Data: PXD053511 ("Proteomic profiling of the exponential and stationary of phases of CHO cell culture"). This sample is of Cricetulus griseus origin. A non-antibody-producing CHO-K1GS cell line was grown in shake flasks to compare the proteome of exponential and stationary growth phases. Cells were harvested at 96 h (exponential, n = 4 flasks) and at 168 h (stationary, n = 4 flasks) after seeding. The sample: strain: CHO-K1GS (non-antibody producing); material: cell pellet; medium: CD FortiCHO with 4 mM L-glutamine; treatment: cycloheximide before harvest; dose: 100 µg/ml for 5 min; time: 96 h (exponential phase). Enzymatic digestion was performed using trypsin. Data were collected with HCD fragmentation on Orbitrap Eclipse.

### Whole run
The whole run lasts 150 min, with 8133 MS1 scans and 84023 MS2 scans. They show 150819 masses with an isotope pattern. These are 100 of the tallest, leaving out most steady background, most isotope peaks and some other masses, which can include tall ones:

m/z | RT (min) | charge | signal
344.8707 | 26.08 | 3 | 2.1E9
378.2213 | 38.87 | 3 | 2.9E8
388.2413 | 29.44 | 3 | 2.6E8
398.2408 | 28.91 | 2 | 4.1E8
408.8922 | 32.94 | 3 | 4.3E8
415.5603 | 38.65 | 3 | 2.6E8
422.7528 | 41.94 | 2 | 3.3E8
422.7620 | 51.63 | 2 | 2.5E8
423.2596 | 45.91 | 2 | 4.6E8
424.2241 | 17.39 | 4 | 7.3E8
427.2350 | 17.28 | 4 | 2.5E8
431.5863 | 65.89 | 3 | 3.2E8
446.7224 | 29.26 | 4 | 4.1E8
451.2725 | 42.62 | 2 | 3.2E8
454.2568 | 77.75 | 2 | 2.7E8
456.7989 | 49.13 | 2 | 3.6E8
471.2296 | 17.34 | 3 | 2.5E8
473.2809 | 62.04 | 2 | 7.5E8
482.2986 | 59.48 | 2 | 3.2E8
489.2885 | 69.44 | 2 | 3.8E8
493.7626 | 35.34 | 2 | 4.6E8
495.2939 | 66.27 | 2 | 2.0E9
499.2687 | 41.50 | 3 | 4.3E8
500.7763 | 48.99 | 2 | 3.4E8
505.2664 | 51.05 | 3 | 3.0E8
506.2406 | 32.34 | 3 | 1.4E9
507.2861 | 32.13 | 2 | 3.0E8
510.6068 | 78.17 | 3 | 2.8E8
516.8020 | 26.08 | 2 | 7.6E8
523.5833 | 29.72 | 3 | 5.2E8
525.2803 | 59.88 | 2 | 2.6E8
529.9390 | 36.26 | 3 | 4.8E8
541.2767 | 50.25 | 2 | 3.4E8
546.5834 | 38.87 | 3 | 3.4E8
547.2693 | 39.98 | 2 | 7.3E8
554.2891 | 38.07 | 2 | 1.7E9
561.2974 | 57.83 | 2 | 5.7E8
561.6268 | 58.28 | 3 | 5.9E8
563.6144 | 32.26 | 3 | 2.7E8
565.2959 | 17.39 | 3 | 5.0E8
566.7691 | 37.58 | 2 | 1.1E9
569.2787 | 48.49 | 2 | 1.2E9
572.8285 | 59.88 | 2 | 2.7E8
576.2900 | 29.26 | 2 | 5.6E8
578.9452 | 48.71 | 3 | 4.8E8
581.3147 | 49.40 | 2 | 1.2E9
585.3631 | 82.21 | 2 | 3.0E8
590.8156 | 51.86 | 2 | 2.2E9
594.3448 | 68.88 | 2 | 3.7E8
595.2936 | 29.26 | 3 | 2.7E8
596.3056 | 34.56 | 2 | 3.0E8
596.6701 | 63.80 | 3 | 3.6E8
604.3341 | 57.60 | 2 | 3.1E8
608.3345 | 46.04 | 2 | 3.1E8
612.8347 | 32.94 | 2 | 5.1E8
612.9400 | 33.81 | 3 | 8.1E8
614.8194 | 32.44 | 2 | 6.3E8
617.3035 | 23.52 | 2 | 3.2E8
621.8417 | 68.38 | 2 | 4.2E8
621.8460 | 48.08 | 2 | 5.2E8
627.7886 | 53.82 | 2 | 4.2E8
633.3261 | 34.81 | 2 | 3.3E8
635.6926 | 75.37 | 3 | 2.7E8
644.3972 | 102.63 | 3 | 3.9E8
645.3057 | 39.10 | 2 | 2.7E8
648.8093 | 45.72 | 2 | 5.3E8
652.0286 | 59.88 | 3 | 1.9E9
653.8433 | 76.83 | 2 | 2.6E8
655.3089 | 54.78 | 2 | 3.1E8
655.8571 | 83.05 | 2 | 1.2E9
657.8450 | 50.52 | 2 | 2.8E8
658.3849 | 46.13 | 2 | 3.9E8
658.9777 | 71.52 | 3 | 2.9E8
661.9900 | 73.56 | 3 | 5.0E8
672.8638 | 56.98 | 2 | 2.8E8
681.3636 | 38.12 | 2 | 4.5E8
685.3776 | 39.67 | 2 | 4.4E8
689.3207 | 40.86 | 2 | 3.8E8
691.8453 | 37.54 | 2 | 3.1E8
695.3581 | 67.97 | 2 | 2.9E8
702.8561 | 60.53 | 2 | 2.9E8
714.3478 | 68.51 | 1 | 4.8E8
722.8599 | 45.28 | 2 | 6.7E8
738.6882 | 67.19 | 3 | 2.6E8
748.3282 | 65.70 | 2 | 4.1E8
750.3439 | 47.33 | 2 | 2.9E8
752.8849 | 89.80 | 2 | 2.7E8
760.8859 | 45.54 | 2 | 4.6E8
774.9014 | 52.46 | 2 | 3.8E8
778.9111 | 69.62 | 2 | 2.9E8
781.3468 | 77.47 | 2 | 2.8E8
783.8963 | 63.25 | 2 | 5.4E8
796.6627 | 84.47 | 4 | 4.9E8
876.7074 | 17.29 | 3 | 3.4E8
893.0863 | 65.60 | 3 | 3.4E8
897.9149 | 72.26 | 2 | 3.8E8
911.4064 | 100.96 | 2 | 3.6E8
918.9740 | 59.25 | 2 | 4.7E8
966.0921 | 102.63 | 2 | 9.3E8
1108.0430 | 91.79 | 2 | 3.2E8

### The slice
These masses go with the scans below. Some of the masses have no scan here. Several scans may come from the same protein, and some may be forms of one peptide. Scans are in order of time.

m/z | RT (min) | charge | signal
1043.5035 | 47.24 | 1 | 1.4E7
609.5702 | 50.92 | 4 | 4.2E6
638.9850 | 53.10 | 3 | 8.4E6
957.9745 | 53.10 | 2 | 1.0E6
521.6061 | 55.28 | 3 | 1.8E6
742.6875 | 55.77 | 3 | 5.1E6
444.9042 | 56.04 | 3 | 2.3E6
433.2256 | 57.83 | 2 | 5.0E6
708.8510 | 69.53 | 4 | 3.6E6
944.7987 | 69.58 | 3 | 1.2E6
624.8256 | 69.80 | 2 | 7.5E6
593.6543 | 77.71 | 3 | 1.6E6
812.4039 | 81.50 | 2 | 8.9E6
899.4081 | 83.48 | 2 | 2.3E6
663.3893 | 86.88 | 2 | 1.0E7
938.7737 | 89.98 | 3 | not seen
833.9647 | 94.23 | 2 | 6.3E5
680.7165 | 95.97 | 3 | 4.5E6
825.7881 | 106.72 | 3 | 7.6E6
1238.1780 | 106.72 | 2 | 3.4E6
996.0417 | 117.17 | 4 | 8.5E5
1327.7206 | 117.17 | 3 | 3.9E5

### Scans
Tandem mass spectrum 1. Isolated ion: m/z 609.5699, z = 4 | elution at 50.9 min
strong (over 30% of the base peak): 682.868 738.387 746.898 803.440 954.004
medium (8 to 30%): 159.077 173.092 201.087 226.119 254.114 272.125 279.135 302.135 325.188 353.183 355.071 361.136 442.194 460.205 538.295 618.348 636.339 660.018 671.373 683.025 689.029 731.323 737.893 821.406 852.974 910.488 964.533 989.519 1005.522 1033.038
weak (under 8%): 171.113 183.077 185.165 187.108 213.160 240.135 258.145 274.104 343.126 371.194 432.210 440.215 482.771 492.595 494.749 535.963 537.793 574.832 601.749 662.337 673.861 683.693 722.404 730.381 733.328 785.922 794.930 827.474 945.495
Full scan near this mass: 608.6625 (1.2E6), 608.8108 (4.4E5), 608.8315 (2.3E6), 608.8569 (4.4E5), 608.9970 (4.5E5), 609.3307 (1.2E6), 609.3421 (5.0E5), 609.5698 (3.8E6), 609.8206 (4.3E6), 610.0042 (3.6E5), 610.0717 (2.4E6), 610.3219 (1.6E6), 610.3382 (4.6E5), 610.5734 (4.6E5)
Shortlist: {"EAAVSASDVLQESAIHRPAEVQK": "99%"}
From: Protein CUSTOS (CUNH12orf43, A0A9J7FZM6)
Fragment ions: 159.077: int(SA), 171.113: int(AV), 173.092: a2, 183.077: b2-H2O, 185.165: int(VL-CO), 187.108: int(VS), 201.087: b2, 213.160: int(VL), 254.114: b3-H2O, 258.145: y2-NH3, 272.125: b3, 274.104: int(ASD), 302.135: int(SDV), 353.183: b4-H2O, 361.136: int(SASD), 371.194: b4, 440.215: b5-H2O, 482.771: y8^2, 535.963: y14^3, 574.832: y10^2, 618.348: y11^2, 636.339: y17^3, 660.018: y18^3, 671.373: y6, 673.861: y12-H2O^2, 682.868: y12^2, 689.029: y19^3, 731.323: b8, 737.893: y13-H2O^2, 738.387: y13-NH3^2, 746.898: y13^2, 794.930: y14-NH3^2, 803.440: y14^2, 827.474: y7, 852.974: y15^2, 910.488: y16^2, 945.495: y17-NH3^2, 954.004: y17^2, 964.533: y8, 989.519: y18^2, 1033.038: y19^2

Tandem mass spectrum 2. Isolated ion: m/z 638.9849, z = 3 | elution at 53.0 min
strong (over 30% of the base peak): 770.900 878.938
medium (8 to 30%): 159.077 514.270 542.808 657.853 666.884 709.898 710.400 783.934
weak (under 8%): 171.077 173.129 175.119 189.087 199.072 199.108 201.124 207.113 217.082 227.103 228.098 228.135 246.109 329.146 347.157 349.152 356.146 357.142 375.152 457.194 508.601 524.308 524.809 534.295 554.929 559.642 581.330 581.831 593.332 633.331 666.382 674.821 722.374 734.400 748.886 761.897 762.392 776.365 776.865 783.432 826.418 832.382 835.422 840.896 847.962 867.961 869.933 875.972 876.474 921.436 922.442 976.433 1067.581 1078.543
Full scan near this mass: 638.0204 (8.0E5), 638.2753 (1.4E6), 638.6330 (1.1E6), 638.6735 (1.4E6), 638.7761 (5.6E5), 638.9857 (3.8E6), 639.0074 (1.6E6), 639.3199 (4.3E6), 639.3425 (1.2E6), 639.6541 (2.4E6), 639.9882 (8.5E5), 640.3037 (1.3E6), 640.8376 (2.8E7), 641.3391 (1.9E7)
Shortlist: {"SASEPEETPPRPWLYR": "99%"}
From: Acylglycerol kinase, mitochondrial (Agk, G3HGK7)
Fragment ions: 159.077: b2, 175.119: y1, 189.087: int(SE-CO), 199.072: int(SE-H2O), 199.108: int(TP), 217.082: int(SE), 227.103: int(EP), 228.098: b3-H2O, 246.109: b3, 347.157: a4, 356.146: int(EPE), 357.142: b4-H2O, 375.152: b4, 457.194: int(PEET), 534.295: y8-NH3^2, 542.808: y8^2, 593.332: y9^2, 657.853: y10^2, 722.374: y11^2, 734.400: y5, 761.897: y12-H2O^2, 762.392: y12-NH3^2, 770.900: y12^2, 826.418: y13-H2O^2, 835.422: y13^2, 869.933: y14-H2O^2, 878.938: y14^2, 1067.581: y8-NH3

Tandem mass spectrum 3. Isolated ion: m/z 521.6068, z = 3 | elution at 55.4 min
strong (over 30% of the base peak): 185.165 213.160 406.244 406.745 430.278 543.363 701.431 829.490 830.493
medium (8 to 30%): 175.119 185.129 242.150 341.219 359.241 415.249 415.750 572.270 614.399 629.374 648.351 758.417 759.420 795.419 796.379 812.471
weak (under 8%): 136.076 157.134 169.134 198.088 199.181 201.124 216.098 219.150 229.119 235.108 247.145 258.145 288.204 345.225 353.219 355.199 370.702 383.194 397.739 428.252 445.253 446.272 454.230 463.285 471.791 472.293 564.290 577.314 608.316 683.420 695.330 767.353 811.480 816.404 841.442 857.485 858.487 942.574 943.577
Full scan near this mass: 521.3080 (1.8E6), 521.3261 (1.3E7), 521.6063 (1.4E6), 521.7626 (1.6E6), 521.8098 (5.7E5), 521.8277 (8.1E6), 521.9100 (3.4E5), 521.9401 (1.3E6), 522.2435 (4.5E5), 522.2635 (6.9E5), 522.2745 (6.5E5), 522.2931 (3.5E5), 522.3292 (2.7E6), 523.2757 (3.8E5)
Shortlist: {"GEKEQPVFAMTGLR": "90%"}
From: Acylglycerol kinase, mitochondrial (Agk, G3HGK7)
Fragment ions: 175.119: y1, 288.204: y2, 345.225: y3, 446.272: y4, 572.270: b5, 577.314: y5, 648.351: y6, 795.419: y7
Apparently also in the isolation window: VLQSALAAIR [z=2] - 213.160: b2, 341.219: b3, 359.241: y3, 428.252: b4, 430.278: y4, 543.363: y5, 614.399: y6, 701.431: y7, 829.490: y8, 942.574: y9

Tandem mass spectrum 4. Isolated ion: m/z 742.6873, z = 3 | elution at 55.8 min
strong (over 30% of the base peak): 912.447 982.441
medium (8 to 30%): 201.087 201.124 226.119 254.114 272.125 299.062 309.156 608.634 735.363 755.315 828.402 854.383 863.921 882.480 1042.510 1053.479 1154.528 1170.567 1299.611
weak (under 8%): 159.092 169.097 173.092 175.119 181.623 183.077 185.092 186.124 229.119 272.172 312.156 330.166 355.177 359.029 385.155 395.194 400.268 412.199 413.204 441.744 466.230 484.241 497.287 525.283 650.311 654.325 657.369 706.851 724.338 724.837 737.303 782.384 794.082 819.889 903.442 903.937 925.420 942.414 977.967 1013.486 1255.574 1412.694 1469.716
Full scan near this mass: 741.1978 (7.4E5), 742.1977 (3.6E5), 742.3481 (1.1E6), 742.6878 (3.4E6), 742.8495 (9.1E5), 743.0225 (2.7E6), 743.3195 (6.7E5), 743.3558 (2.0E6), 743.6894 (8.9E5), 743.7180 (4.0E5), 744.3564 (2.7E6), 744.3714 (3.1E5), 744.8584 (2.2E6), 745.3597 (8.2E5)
Shortlist: {"EAAMPAWGLEQC(cam)PQGAEKPR": "99%"}
From: Protein CUSTOS (CUNH12orf43, A0A9J7FZM6)
Fragment ions: 159.092: imm. W, 169.097: int(PA), 173.092: a2, 175.119: y1, 183.077: b2-H2O, 201.087: b2, 226.119: int(PQ), 254.114: b3-H2O, 272.125: b3, 272.172: y2, 355.177: int(PAW), 385.155: b4-H2O, 400.268: y3, 412.199: int(PAWG), 441.744: y8^2, 525.283: int(PAWGL), 650.311: y11^2, 654.325: int(PAWGLE), 657.369: y6, 706.851: y12^2, 735.363: y13^2, 819.889: y14-NH3^2, 828.402: y14^2, 863.921: y15^2, 882.480: y8, 903.442: y16-H2O^2, 903.937: y16-NH3^2, 912.447: y16^2, 977.967: y17^2, 1013.486: y18^2, 1042.510: y9, 1170.567: y10, 1299.611: y11, 1412.694: y12, 1469.716: y13

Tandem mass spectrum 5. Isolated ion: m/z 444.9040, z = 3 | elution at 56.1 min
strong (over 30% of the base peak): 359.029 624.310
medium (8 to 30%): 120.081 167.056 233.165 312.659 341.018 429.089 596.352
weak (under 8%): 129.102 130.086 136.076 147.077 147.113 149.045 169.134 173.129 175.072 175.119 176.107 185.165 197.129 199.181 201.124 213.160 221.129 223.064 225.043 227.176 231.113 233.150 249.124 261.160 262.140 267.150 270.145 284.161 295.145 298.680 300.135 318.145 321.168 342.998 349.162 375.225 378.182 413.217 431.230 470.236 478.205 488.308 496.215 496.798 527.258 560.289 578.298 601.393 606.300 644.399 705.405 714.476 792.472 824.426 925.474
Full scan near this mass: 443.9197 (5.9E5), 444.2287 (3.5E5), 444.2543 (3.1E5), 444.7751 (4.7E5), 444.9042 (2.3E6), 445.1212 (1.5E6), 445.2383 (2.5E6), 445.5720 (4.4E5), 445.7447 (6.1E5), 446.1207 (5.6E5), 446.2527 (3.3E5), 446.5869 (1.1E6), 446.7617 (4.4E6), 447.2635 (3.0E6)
Shortlist: {"LFFTSIPGGHEK": "99%"}
From: Protein CUSTOS (CUNH12orf43, A0A9J7FZM6)
Fragment ions: 120.081: imm. F, 129.102: y1-H2O, 130.086: y1-NH3, 147.113: y1, 233.165: a2, 261.160: b2, 312.659: y6^2, 349.162: int(PGGH), 413.217: y3, 470.236: y4, 478.205: int(PGGHE), 527.258: y5, 578.298: b5-H2O, 606.300: y6-H2O, 624.310: y6, 824.426: y8, 925.474: y9

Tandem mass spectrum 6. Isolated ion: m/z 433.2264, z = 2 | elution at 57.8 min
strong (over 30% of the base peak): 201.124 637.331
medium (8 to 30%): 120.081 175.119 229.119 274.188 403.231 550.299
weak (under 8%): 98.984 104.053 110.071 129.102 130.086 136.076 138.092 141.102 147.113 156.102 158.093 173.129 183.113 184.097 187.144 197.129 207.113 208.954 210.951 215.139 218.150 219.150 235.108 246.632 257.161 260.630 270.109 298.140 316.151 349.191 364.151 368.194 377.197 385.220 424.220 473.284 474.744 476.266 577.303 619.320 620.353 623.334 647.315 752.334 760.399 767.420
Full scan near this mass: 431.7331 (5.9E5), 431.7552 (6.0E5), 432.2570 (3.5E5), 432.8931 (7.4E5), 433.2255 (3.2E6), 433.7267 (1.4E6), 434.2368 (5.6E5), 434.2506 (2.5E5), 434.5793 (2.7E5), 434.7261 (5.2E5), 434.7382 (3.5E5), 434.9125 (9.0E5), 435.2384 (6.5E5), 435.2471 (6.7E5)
Shortlist: {"DLSFEVR": "99%"}
From: ATP-binding cassette sub-family D member 3 (Abcd3, A0A8C2MV85)
Fragment ions: 120.081: imm. F, 158.093: y1-NH3, 175.119: y1, 201.124: a2, 207.113: int(SF-CO), 229.119: b2, 235.108: int(SF), 257.161: y2-NH3, 274.188: y2, 298.140: b3-H2O, 316.151: b3, 364.151: int(SFE), 385.220: y3-H2O, 403.231: y3, 424.220: precursor-H2O^2, 550.299: y4, 619.320: y5-H2O, 637.331: y5

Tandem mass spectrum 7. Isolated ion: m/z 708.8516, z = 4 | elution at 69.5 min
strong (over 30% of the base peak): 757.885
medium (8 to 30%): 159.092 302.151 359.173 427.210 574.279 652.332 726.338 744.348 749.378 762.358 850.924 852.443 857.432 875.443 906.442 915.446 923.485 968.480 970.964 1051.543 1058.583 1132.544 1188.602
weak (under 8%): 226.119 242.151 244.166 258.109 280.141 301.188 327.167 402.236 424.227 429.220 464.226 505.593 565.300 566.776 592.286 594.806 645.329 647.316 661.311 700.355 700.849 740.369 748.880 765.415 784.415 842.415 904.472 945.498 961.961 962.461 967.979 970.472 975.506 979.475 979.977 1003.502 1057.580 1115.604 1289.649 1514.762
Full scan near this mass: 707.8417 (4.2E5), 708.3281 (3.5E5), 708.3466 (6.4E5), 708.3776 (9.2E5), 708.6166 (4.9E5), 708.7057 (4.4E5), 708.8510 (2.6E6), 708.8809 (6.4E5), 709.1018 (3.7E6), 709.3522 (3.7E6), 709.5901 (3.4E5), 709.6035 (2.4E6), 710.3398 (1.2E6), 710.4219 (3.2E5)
Shortlist: {"AAHFFSTLQEWPQTHQASISYTGPK": "99%"}
From: Acylglycerol kinase, mitochondrial (Agk, G3HGK7)
Fragment ions: 159.092: imm. W, 226.119: int(PQ), 242.151: int(LQ), 244.166: y2, 258.109: int(QE), 280.141: b3, 301.188: y3, 327.167: int(PQT), 402.236: y4, 427.210: b4, 429.220: b8-H2O^2, 464.226: int(PQTH), 505.593: y14^3, 565.300: y5, 566.776: b10^2, 574.279: b5, 592.286: int(PQTHQ), 594.806: y11^2, 645.329: y12^2, 652.332: y6, 661.311: b6, 700.355: y13-H2O^2, 700.849: y13-NH3^2, 744.348: b7-H2O, 748.880: y14-H2O^2, 749.378: y14-NH3^2, 757.885: y14^2, 762.358: b7, 765.415: y7, 842.415: y15-NH3^2, 850.924: y15^2, 852.443: y8, 857.432: b8-H2O, 875.443: b8, 915.446: y16^2, 923.485: y9, 970.472: y17-H2O^2, 970.964: y17-NH3^2, 975.506: a9, 979.475: y17^2, 979.977: y17^2 M+1, 1003.502: b9, 1051.543: y10, 1132.544: b10, 1188.602: y11, 1289.649: y12, 1514.762: y14

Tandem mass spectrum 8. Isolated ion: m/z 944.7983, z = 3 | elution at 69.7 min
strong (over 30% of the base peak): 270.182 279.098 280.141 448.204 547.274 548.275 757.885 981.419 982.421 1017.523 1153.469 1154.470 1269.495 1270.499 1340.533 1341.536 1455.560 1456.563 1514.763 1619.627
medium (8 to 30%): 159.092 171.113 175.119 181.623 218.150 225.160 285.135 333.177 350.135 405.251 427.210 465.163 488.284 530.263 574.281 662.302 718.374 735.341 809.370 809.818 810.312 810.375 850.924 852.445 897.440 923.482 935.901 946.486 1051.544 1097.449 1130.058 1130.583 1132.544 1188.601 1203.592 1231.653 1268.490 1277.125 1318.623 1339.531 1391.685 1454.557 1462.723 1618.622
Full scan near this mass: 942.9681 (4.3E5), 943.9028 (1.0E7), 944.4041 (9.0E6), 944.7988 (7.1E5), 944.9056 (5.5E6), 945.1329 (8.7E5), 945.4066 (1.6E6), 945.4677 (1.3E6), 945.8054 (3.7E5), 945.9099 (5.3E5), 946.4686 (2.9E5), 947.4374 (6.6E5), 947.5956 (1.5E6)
The same neutral mass as scan 7, at another charge and at about the same time. Shared peaks include that scan's b10, y8, y9, y10, y11, y14, y14^2 and y15^2.
Shortlist: {"AAHFFSTLQEWPQTHQASISYTGPK": "90%"}
From: Acylglycerol kinase, mitochondrial (Agk, G3HGK7)
Fragment ions: 159.092: imm. W, 280.141: b3, 427.210: b4, 548.275: y5-NH3, 574.281: b5, 757.885: y14^2, 850.924: y15^2, 852.445: y8, 897.440: y23^3, 923.482: y9, 1051.544: y10, 1130.058: y20^2, 1132.544: b10, 1188.601: y11, 1203.592: y21^2, 1277.125: y22^2, 1318.623: b11, 1514.763: y14
Apparently also in the isolation window: LGVYDADGDGDFDVDDAK [z=2] - 171.113: b2, 218.150: y2, 270.182: b3, 333.177: y3, 448.204: y4, 547.274: y5, 662.302: y6, 809.370: y7, 981.419: y9, 1153.469: y11, 1268.490: y12, 1339.531: y13, 1340.533: b13, 1454.557: y14

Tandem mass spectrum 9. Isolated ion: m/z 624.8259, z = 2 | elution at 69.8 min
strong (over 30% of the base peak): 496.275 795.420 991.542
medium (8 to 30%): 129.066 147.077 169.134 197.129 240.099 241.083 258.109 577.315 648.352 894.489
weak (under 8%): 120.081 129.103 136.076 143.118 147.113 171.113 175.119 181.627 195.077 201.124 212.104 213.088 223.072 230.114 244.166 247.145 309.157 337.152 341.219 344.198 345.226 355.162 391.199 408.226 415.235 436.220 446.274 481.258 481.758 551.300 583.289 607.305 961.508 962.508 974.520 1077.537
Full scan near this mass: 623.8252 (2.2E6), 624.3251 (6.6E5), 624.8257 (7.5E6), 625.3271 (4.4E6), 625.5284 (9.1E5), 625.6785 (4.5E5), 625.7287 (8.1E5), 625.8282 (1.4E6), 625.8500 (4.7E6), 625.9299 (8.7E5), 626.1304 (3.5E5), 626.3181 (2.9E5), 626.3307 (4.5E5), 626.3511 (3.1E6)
Compared with scan 3, the neutral mass is about 314.16 Da lighter. Shared peaks include that scan's y1, y3, y4, y5, y6 and y7. Moved by the same mass: that scan's b5 to 258.109 (b2 here).
Shortlist: {"EQPVFAMTGLR": "99%"}
From: Acylglycerol kinase, mitochondrial (Agk, G3HGK7)
Fragment ions: 120.081: imm. F, 143.118: int(GL-CO), 169.134: int(PV-CO), 171.113: int(GL), 175.119: y1, 197.129: int(PV), 230.114: a2, 240.099: b2-H2O, 241.083: b2-NH3, 247.145: int(VF), 258.109: b2, 337.152: b3-H2O, 344.198: int(PVF), 345.226: y3, 355.162: b3, 415.235: int(PVFA), 436.220: b4-H2O, 446.274: y4, 496.275: y9^2, 551.300: y10-H2O^2, 577.315: y5, 583.289: b5-H2O, 648.352: y6, 795.420: y7, 894.489: y8, 974.520: y9-NH3, 991.542: y9

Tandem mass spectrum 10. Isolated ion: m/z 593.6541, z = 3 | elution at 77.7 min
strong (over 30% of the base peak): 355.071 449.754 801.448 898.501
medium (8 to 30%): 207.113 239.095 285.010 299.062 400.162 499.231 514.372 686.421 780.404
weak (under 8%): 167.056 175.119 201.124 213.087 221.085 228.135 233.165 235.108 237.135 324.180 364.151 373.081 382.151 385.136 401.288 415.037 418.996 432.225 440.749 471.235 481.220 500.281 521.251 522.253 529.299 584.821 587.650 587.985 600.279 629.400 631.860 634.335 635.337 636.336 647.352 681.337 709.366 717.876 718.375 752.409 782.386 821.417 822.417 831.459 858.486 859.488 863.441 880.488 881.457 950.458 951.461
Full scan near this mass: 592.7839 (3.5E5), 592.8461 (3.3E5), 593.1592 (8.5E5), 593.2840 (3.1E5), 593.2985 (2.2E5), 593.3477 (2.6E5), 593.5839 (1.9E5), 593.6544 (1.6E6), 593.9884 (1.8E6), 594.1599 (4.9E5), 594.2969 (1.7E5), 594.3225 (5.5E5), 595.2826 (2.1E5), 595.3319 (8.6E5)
Shortlist: {"FDHVPLATPN(deam)GDILIR": "99%"}
From: ATP-binding cassette sub-family D member 3 (Abcd3, A0A8C2MV85)
Fragment ions: 175.119: y1, 213.087: int(PN(deam)), 235.108: a2, 237.135: int(HV), 382.151: b3-H2O, 385.136: int(PN(deam)GD), 400.162: b3, 401.288: y3, 432.225: b8-H2O^2, 440.749: y8-H2O^2, 449.754: y8^2, 471.235: a4, 481.220: b4-H2O, 499.231: b4, 500.281: y9^2, 514.372: y4, 587.650: precursor-H2O^3, 587.985: precursor-H2O^3 M+1, 629.400: y5, 631.860: y12-H2O^2, 686.421: y6, 709.366: b6, 752.409: a7, 780.404: b7, 801.448: y7, 863.441: b8-H2O, 880.488: y8-H2O, 881.457: b8, 898.501: y8

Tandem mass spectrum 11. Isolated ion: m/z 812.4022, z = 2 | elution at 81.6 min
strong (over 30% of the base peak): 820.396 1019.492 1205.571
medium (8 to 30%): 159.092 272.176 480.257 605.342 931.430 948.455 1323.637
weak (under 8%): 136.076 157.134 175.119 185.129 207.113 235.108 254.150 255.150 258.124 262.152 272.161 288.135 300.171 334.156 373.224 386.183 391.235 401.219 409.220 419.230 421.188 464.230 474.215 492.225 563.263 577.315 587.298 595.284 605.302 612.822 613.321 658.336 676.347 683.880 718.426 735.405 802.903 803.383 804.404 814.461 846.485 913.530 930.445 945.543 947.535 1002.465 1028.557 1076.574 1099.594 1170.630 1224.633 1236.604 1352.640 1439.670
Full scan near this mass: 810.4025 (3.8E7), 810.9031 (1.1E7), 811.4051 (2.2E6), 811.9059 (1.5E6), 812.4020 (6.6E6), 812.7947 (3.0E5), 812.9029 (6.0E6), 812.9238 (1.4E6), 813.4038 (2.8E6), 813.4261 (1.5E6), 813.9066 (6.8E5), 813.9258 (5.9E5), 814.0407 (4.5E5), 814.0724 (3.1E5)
Shortlist: {"LASFWAQPQDAFSR": "99%"}
From: Acylglycerol kinase, mitochondrial (Agk, G3HGK7)
Fragment ions: 157.134: a2, 159.092: imm. W, 175.119: y1, 185.129: b2, 207.113: int(SF-CO), 235.108: int(SF), 254.150: b3-H2O, 258.124: int(WA), 262.152: y2, 272.161: b3, 334.156: int(FW), 386.183: int(WAQ), 391.235: a4, 401.219: b4-H2O, 409.220: y3, 419.230: b4, 421.188: int(SFW), 480.257: y4, 492.225: int(ASFW), 587.298: b5-H2O, 595.284: y5, 658.336: b6-H2O, 676.347: b6, 804.404: b7, 820.396: y7, 930.445: y8-H2O, 931.430: y8-NH3, 948.455: y8, 1002.465: y9-NH3, 1019.492: y9, 1205.571: y10, 1352.640: y11, 1439.670: y12
Apparently also in the isolation window: WLSC(cam)ETQLPVSFR [z=2] - 300.171: b2, 605.342: y5, 718.426: y6, 846.485: y7, 947.535: y8, 1076.574: y9, 1236.604: y10, 1323.637: y11

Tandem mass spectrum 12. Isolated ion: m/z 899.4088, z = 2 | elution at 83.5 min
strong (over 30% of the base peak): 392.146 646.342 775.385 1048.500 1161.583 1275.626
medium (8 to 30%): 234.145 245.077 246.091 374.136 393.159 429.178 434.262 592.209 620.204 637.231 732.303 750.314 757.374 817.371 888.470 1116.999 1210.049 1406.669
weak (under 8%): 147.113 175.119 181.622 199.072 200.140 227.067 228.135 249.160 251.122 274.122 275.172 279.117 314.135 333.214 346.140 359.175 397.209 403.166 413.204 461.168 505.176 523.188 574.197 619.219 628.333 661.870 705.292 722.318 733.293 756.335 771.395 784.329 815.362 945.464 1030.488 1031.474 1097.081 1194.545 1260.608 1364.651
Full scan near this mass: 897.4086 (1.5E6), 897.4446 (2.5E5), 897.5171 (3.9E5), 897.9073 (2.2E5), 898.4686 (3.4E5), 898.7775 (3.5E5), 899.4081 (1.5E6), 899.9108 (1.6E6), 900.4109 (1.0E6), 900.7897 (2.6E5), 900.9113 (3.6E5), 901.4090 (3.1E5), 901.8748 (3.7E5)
Shortlist: {"EDFMNIC(cam)IEPDTVSK": "99%"}
From: Acylglycerol kinase, mitochondrial (Agk, G3HGK7)
Fragment ions: 147.113: y1, 200.140: int(NI-CO), 227.067: b2-H2O, 228.135: int(NI), 234.145: y2, 245.077: b2, 246.091: int(MN), 251.122: int(FM-CO), 274.122: int(IC(cam)), 279.117: int(FM), 314.135: int(PDT), 333.214: y3, 359.175: int(MNI), 374.136: b3-H2O, 392.146: b3, 393.159: int(FMN), 403.166: int(C(cam)IE), 413.204: int(PDTV), 434.262: y4, 505.176: b4-H2O, 523.188: b4, 619.219: b5-H2O, 620.204: b5-NH3, 628.333: y6-H2O, 637.231: b5, 646.342: y6, 722.318: a6, 732.303: b6-H2O, 733.293: b6-NH3, 750.314: b6, 757.374: y7-H2O, 775.385: y7, 888.470: y8, 1030.488: y9-H2O, 1031.474: y9-NH3, 1048.500: y9, 1161.583: y10, 1275.626: y11, 1406.669: y12

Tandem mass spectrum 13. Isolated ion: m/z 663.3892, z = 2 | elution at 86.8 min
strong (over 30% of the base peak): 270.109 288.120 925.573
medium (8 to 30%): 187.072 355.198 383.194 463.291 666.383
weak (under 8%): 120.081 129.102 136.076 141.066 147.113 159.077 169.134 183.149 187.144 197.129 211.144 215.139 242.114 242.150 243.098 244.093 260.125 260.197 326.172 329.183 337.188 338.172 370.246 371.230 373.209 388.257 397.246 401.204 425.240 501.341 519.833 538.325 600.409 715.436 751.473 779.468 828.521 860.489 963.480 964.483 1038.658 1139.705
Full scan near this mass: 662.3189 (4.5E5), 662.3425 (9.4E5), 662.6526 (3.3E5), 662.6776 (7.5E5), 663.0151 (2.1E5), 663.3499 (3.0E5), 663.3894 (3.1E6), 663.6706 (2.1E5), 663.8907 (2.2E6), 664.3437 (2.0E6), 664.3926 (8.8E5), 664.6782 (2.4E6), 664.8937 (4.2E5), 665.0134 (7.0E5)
Shortlist: {"GETIPLDVLQIK": "99%"}
From: Acylglycerol kinase, mitochondrial (Agk, G3HGK7)
Fragment ions: 129.102: y1-H2O, 147.113: y1, 159.077: a2, 183.149: int(IP-CO), 187.072: b2, 187.144: int(TI-CO), 197.129: int(TI-H2O), 211.144: int(IP), 215.139: int(TI), 242.150: int(LQ), 260.125: a3, 260.197: y2, 270.109: b3-H2O, 288.120: b3, 326.172: int(PLD), 370.246: y3-H2O, 371.230: y3-NH3, 373.209: a4, 383.194: b4-H2O, 388.257: y3, 401.204: b4, 425.240: int(PLDV), 463.291: y8^2, 501.341: y4, 519.833: y9^2, 538.325: int(PLDVL), 600.409: y5, 666.383: int(PLDVLQ), 715.436: y6, 828.521: y7, 925.573: y8, 1038.658: y9, 1139.705: y10

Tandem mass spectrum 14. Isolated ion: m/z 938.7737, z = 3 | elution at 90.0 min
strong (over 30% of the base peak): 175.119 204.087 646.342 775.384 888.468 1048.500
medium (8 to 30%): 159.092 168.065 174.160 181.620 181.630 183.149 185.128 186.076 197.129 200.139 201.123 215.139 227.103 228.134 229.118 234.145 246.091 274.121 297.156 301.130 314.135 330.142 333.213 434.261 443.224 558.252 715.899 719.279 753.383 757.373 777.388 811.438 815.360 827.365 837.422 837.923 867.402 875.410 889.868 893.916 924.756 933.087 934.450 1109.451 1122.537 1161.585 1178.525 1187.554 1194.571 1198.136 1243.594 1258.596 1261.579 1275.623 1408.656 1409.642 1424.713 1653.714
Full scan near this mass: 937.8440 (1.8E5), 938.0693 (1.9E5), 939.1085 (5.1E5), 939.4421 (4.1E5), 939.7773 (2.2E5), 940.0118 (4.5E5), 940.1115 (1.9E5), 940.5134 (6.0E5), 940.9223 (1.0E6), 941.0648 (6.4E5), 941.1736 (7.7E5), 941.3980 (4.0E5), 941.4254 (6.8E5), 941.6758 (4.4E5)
Compared with scan 12, this peptide measures about 1016.50 Da heavier. Recurring here: that scan's y3, y4, y6, y7, y8, y9, y10 and y11. Shifted by that mass: that scan's b2 to 1261.579 (b11 here), b3 to 1408.656 (b12 here), b5 to 1653.714 (b14 here).
Shortlist: {"NSQLDLMSKEDFMNIC(cam)IEPDTVSK": "99%"}
From: Acylglycerol kinase, mitochondrial (Agk, G3HGK7)
Fragment ions: 200.139: int(NI-CO), 201.123: int(TV), 227.103: int(EP), 228.134: int(NI), 229.118: int(LD), 234.145: y2, 246.091: int(MN), 274.121: int(IC(cam)), 314.135: int(PDT), 330.142: b3, 333.213: y3, 434.261: y4, 443.224: b4, 558.252: b5, 646.342: y6, 757.373: y7-H2O, 775.384: y7, 827.365: b14^2, 888.468: y8, 933.087: precursor-NH3^3, 1048.500: y9, 1161.585: y10, 1258.596: y11-NH3, 1261.579: b11, 1275.623: y11, 1408.656: b12, 1653.714: b14

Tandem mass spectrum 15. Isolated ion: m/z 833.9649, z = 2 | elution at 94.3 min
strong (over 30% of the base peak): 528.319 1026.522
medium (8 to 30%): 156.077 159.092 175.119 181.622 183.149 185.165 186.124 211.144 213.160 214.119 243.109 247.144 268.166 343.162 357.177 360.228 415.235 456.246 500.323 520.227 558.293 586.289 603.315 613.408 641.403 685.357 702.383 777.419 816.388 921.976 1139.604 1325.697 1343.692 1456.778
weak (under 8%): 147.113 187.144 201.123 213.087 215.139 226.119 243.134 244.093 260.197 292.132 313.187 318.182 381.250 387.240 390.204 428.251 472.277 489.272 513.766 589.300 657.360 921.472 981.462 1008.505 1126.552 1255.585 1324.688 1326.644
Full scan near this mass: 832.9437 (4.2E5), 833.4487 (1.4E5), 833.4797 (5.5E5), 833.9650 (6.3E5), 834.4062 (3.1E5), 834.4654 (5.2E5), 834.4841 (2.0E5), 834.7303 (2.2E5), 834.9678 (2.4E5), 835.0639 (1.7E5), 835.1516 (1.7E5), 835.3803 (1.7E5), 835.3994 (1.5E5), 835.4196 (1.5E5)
Shortlist: {"IPIGFIPLGQTSSLSH": "99%"}
From: Acylglycerol kinase, mitochondrial (Agk, G3HGK7)
Fragment ions: 156.077: y1, 183.149: a2, 201.123: int(SL), 211.144: b2, 243.109: y2, 268.166: int(PIG), 318.182: int(IGF), 381.250: b4, 415.235: int(PIGF), 500.323: a5, 513.766: y10^2, 528.319: b5, 613.408: a6, 641.403: b6, 777.419: y15^2, 816.388: y8, 1008.505: y10-H2O, 1026.522: y10, 1139.604: y11, 1325.697: y13-H2O, 1343.692: y13, 1456.778: y14

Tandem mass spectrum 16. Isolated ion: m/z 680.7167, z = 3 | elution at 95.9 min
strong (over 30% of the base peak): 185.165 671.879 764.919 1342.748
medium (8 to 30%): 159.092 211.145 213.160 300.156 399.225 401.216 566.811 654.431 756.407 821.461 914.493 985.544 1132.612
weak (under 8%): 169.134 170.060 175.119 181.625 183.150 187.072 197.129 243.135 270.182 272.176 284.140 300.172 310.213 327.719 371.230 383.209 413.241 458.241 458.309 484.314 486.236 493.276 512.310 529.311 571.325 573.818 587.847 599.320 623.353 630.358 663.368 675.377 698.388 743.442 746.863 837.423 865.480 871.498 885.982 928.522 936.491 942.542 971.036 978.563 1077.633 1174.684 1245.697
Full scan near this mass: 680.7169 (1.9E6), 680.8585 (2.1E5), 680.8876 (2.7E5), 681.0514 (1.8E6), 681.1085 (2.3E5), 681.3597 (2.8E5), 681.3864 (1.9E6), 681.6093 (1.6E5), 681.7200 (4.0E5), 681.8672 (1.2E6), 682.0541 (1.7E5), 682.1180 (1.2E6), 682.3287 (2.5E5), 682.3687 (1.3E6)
Shortlist: {"VLGELWPLFGGQLTKPER": "99%"}
From: ATP-binding cassette sub-family D member 3 (Abcd3, A0A8C2MV85)
Fragment ions: 159.092: imm. W, 175.119: y1, 183.150: int(PL-CO), 185.165: a2, 187.072: int(GE), 211.145: int(PL), 213.160: b2, 243.135: int(EL), 270.182: b3, 272.176: int(LW-CO), 300.156: int(LGE), 300.172: int(LW), 371.230: a4, 383.209: y3-H2O, 399.225: b4, 401.216: y3, 413.241: int(LGEL), 484.314: a5, 486.236: int(GELW), 493.276: y9^2, 512.310: b5, 529.311: y4, 566.811: y10^2, 623.353: y11^2, 630.358: y5, 663.368: y12-NH3^2, 671.879: y12^2, 698.388: b6, 743.442: y6, 756.407: y13-NH3^2, 764.919: y13^2, 821.461: y14^2, 871.498: y7, 885.982: y15^2, 914.493: y16^2, 928.522: y8, 971.036: y17^2, 985.544: y9, 1132.612: y10, 1245.697: y11, 1342.748: y12
Apparently also in the isolation window: WPVLGQLVFSSK [z=2] - 284.140: b2, 865.480: y8, 978.563: y9, 1077.633: y10, 1174.684: y11

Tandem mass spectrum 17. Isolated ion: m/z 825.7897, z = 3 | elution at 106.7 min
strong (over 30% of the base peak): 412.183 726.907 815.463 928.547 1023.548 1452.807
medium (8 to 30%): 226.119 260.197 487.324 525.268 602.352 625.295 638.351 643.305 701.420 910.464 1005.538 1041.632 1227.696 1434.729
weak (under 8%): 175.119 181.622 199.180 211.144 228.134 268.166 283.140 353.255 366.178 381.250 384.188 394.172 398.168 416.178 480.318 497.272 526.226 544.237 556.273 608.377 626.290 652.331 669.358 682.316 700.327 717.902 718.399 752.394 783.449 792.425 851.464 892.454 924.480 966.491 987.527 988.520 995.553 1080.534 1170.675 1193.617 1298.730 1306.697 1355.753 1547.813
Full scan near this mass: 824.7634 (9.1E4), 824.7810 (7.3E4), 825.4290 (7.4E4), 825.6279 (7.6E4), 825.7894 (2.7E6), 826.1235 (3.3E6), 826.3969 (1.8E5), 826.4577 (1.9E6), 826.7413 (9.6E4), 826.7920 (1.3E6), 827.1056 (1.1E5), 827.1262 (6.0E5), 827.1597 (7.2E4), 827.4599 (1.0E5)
Shortlist: {"GTEGAQVGPLIPGAGEIINVDNIIK": "99%"}
From: ATP-binding cassette sub-family D member 3 (Abcd3, A0A8C2MV85)
Fragment ions: 211.144: int(PL), 226.119: int(PGA), 228.134: int(QV), 260.197: y2, 268.166: int(GPL), 283.140: int(PGAG), 381.250: int(GPLI), 398.168: b5-H2O, 412.183: int(PGAGE), 416.178: b5, 487.324: y4, 525.268: int(PGAGEI), 526.226: b6-H2O, 544.237: b6, 602.352: y5, 625.295: b7-H2O, 643.305: b7, 682.316: b8-H2O, 700.327: b8, 701.420: y6, 717.902: y14-H2O^2, 718.399: y14-NH3^2, 726.907: y14^2, 783.449: y15^2, 815.463: y7, 892.454: b10-H2O, 910.464: b10, 928.547: y8, 995.553: a11, 1005.538: b11-H2O, 1023.548: b11, 1041.632: y9, 1170.675: y10, 1227.696: y11, 1298.730: y12, 1355.753: y13, 1434.729: b16, 1452.807: y14, 1547.813: b17

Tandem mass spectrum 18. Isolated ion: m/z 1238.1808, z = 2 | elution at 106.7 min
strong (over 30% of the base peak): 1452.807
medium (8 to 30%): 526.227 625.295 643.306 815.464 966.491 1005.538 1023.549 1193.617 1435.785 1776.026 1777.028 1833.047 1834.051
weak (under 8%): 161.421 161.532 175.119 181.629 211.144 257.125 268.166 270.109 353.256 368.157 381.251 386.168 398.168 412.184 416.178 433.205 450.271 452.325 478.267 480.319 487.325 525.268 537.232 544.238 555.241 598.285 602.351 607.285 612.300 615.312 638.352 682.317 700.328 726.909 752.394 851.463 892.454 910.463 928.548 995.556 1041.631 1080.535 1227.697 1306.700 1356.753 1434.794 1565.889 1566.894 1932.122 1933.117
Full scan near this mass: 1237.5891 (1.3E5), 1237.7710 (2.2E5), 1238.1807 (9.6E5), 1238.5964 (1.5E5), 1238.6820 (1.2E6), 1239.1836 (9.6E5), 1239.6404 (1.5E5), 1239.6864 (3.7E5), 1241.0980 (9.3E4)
Same neutral mass as scan 17, at another charge and at about the same time. Shared peaks include that scan's y4, y5, y7, y8, y9, y11, y14 and y14^2.
Shortlist: {"GTEGAQVGPLIPGAGEIINVDNIIK": "99%"}
From: ATP-binding cassette sub-family D member 3 (Abcd3, A0A8C2MV85)
Fragment ions: 211.144: int(PL), 257.125: int(GAQ), 268.166: int(GPL), 270.109: b3-H2O, 381.251: int(GPLI), 386.168: int(EGAQ), 398.168: b5-H2O, 412.184: int(PGAGE), 416.178: b5, 487.325: y4, 525.268: int(PGAGEI), 526.227: b6-H2O, 544.238: b6, 602.351: y5, 615.312: a7, 625.295: b7-H2O, 643.306: b7, 682.317: b8-H2O, 700.328: b8, 726.909: y14^2, 815.464: y7, 892.454: b10-H2O, 910.463: b10, 928.548: y8, 995.556: a11, 1005.538: b11-H2O, 1023.549: b11, 1041.631: y9, 1227.697: y11, 1434.794: y14-H2O, 1435.785: y14-NH3, 1452.807: y14, 1565.889: y15, 1566.894: y15 M+1, 1776.026: y17, 1777.028: y17 M+1, 1833.047: y18, 1834.051: y18 M+1, 1932.122: y19, 1933.117: y19 M+1

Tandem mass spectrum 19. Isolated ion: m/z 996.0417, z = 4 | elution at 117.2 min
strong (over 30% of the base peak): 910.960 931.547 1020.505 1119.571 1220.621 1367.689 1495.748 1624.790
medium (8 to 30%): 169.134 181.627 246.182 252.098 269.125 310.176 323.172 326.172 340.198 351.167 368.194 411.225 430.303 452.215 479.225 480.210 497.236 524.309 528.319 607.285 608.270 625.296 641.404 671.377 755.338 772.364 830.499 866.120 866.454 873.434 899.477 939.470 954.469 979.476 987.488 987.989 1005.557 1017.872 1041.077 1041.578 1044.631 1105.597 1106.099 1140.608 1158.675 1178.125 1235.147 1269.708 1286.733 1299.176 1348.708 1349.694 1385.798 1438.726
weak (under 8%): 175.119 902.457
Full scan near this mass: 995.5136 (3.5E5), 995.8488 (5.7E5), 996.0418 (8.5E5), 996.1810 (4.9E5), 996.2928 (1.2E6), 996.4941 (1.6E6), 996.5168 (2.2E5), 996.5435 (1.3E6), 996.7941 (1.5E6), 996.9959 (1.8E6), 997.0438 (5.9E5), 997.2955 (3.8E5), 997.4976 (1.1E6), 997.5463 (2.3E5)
Shortlist: {"IPIGFIPLGQTSSLSHTLFAESGNQVQNITDATLAIVK": "90%"}
From: Acylglycerol kinase, mitochondrial (Agk, G3HGK7)
Fragment ions: 246.182: y2, 430.303: y4, 528.319: b5, 641.404: b6, 830.499: y8, 931.547: y9, 1005.557: b19^2, 1041.077: b20^2, 1041.578: b20^2 M+1, 1044.631: y10, 1105.597: b21^2, 1106.099: b21^2 M+1, 1140.608: b22-NH3^2, 1158.675: y11, 1269.708: y12-NH3, 1286.733: y12, 1385.798: y13
Apparently also in the isolation window: NGPVEGAFTVFSDFLTYK [z=2] - 269.125: b3, 310.176: y2, 368.194: b4, 411.225: y3, 497.236: b5, 524.309: y4, 625.296: b7, 671.377: y5, 772.364: b8, 873.434: y7, 1020.505: y8, 1119.571: y9, 1220.621: y10, 1367.689: y11, 1438.726: y12, 1495.748: y13, 1624.790: y14

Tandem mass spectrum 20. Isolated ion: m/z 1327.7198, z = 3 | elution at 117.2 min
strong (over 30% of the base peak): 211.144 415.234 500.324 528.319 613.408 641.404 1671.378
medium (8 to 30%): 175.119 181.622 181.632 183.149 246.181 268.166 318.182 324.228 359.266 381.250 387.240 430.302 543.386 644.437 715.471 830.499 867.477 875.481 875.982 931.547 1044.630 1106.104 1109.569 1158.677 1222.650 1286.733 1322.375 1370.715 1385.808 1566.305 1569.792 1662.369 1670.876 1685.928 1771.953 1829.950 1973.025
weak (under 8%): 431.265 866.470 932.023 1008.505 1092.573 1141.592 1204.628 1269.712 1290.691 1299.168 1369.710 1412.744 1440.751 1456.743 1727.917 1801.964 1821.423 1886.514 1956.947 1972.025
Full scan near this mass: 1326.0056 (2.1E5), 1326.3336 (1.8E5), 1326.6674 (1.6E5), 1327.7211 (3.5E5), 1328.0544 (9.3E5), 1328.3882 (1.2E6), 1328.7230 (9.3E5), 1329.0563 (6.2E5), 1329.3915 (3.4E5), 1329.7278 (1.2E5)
Same neutral mass as scan 19, in a different charge state and at about the same time. The peaks in common include that scan's y2, y4, y8, y9, y10, y11, y12 and y13.
Shortlist: {"IPIGFIPLGQTSSLSHTLFAESGNQVQNITDATLAIVK": "99%"}
From: Acylglycerol kinase, mitochondrial (Agk, G3HGK7)
Fragment ions: 183.149: a2, 211.144: b2, 246.181: y2, 268.166: int(PIG), 318.182: int(IGF), 324.228: b3, 359.266: y3, 381.250: b4, 415.234: int(PIGF), 430.302: y4, 431.265: int(IGFI), 500.324: a5, 528.319: b5, 543.386: y5, 613.408: a6, 641.404: b6, 644.437: y6, 715.471: y7, 830.499: y8, 866.470: b17-H2O^2, 875.481: b17^2, 875.982: b17^2 M+1, 931.547: y9, 932.023: b18^2, 1044.630: y10, 1158.677: y11, 1269.712: y12-NH3, 1286.733: y12, 1370.715: y26-NH3^2, 1385.808: y13, 1662.369: y32-NH3^2, 1670.876: y32^2, 1771.953: y17, 1972.025: y19, 1973.025: y19 M+1

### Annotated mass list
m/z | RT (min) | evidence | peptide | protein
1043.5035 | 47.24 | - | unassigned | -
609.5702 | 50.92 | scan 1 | EAAVSASDVLQESAIHRPAEVQK | CUNH12orf43
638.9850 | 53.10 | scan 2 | SASEPEETPPRPWLYR | Agk
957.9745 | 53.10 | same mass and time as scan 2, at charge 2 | SASEPEETPPRPWLYR | Agk
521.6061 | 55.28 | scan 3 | GEKEQPVFAMTGLR | Agk
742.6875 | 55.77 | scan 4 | EAAMPAWGLEQC(cam)PQGAEKPR | CUNH12orf43
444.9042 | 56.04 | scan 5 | LFFTSIPGGHEK | CUNH12orf43
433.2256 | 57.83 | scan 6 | DLSFEVR | Abcd3
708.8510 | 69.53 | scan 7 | AAHFFSTLQEWPQTHQASISYTGPK | Agk
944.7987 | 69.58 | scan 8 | AAHFFSTLQEWPQTHQASISYTGPK | Agk
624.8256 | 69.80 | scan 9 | EQPVFAMTGLR | Agk
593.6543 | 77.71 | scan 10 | FDHVPLATPN(deam)GDILIR | Abcd3
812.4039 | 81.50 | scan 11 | LASFWAQPQDAFSR | Agk
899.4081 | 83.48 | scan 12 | EDFMNIC(cam)IEPDTVSK | Agk
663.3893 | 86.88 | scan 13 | GETIPLDVLQIK | Agk
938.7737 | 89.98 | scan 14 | NSQLDLMSKEDFMNIC(cam)IEPDTVSK | Agk
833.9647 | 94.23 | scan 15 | IPIGFIPLGQTSSLSH | Agk
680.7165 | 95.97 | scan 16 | VLGELWPLFGGQLTKPER | Abcd3
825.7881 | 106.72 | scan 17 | GTEGAQVGPLIPGAGEIINVDNIIK | Abcd3
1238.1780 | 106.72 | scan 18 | GTEGAQVGPLIPGAGEIINVDNIIK | Abcd3
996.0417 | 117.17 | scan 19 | IPIGFIPLGQTSSLSHTLFAESGNQVQNITDATLAIVK | Agk
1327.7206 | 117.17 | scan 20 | IPIGFIPLGQTSSLSHTLFAESGNQVQNITDATLAIVK | Agk

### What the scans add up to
- Scans 1, 4 and 5: 3 peptides of Protein CUSTOS (CUNH12orf43, A0A9J7FZM6). These scans cover residues 29-48, 126-137 and 167-189 of its 262 residues.
- Scans 2, 3, 7, 8, 9, 11, 12, 13, 14, 15, 19 and 20: 10 peptides of Acylglycerol kinase, mitochondrial (Agk, G3HGK7). These scans cover residues 147-210, 234-258, 261-276, 282-295 and 318-341 of its 421 residues.
- Scans 6, 10, 16, 17 and 18: 4 peptides of ATP-binding cassette sub-family D member 3 (Abcd3, A0A8C2MV85). These scans cover residues 417-464 and 485-502 of its 659 residues.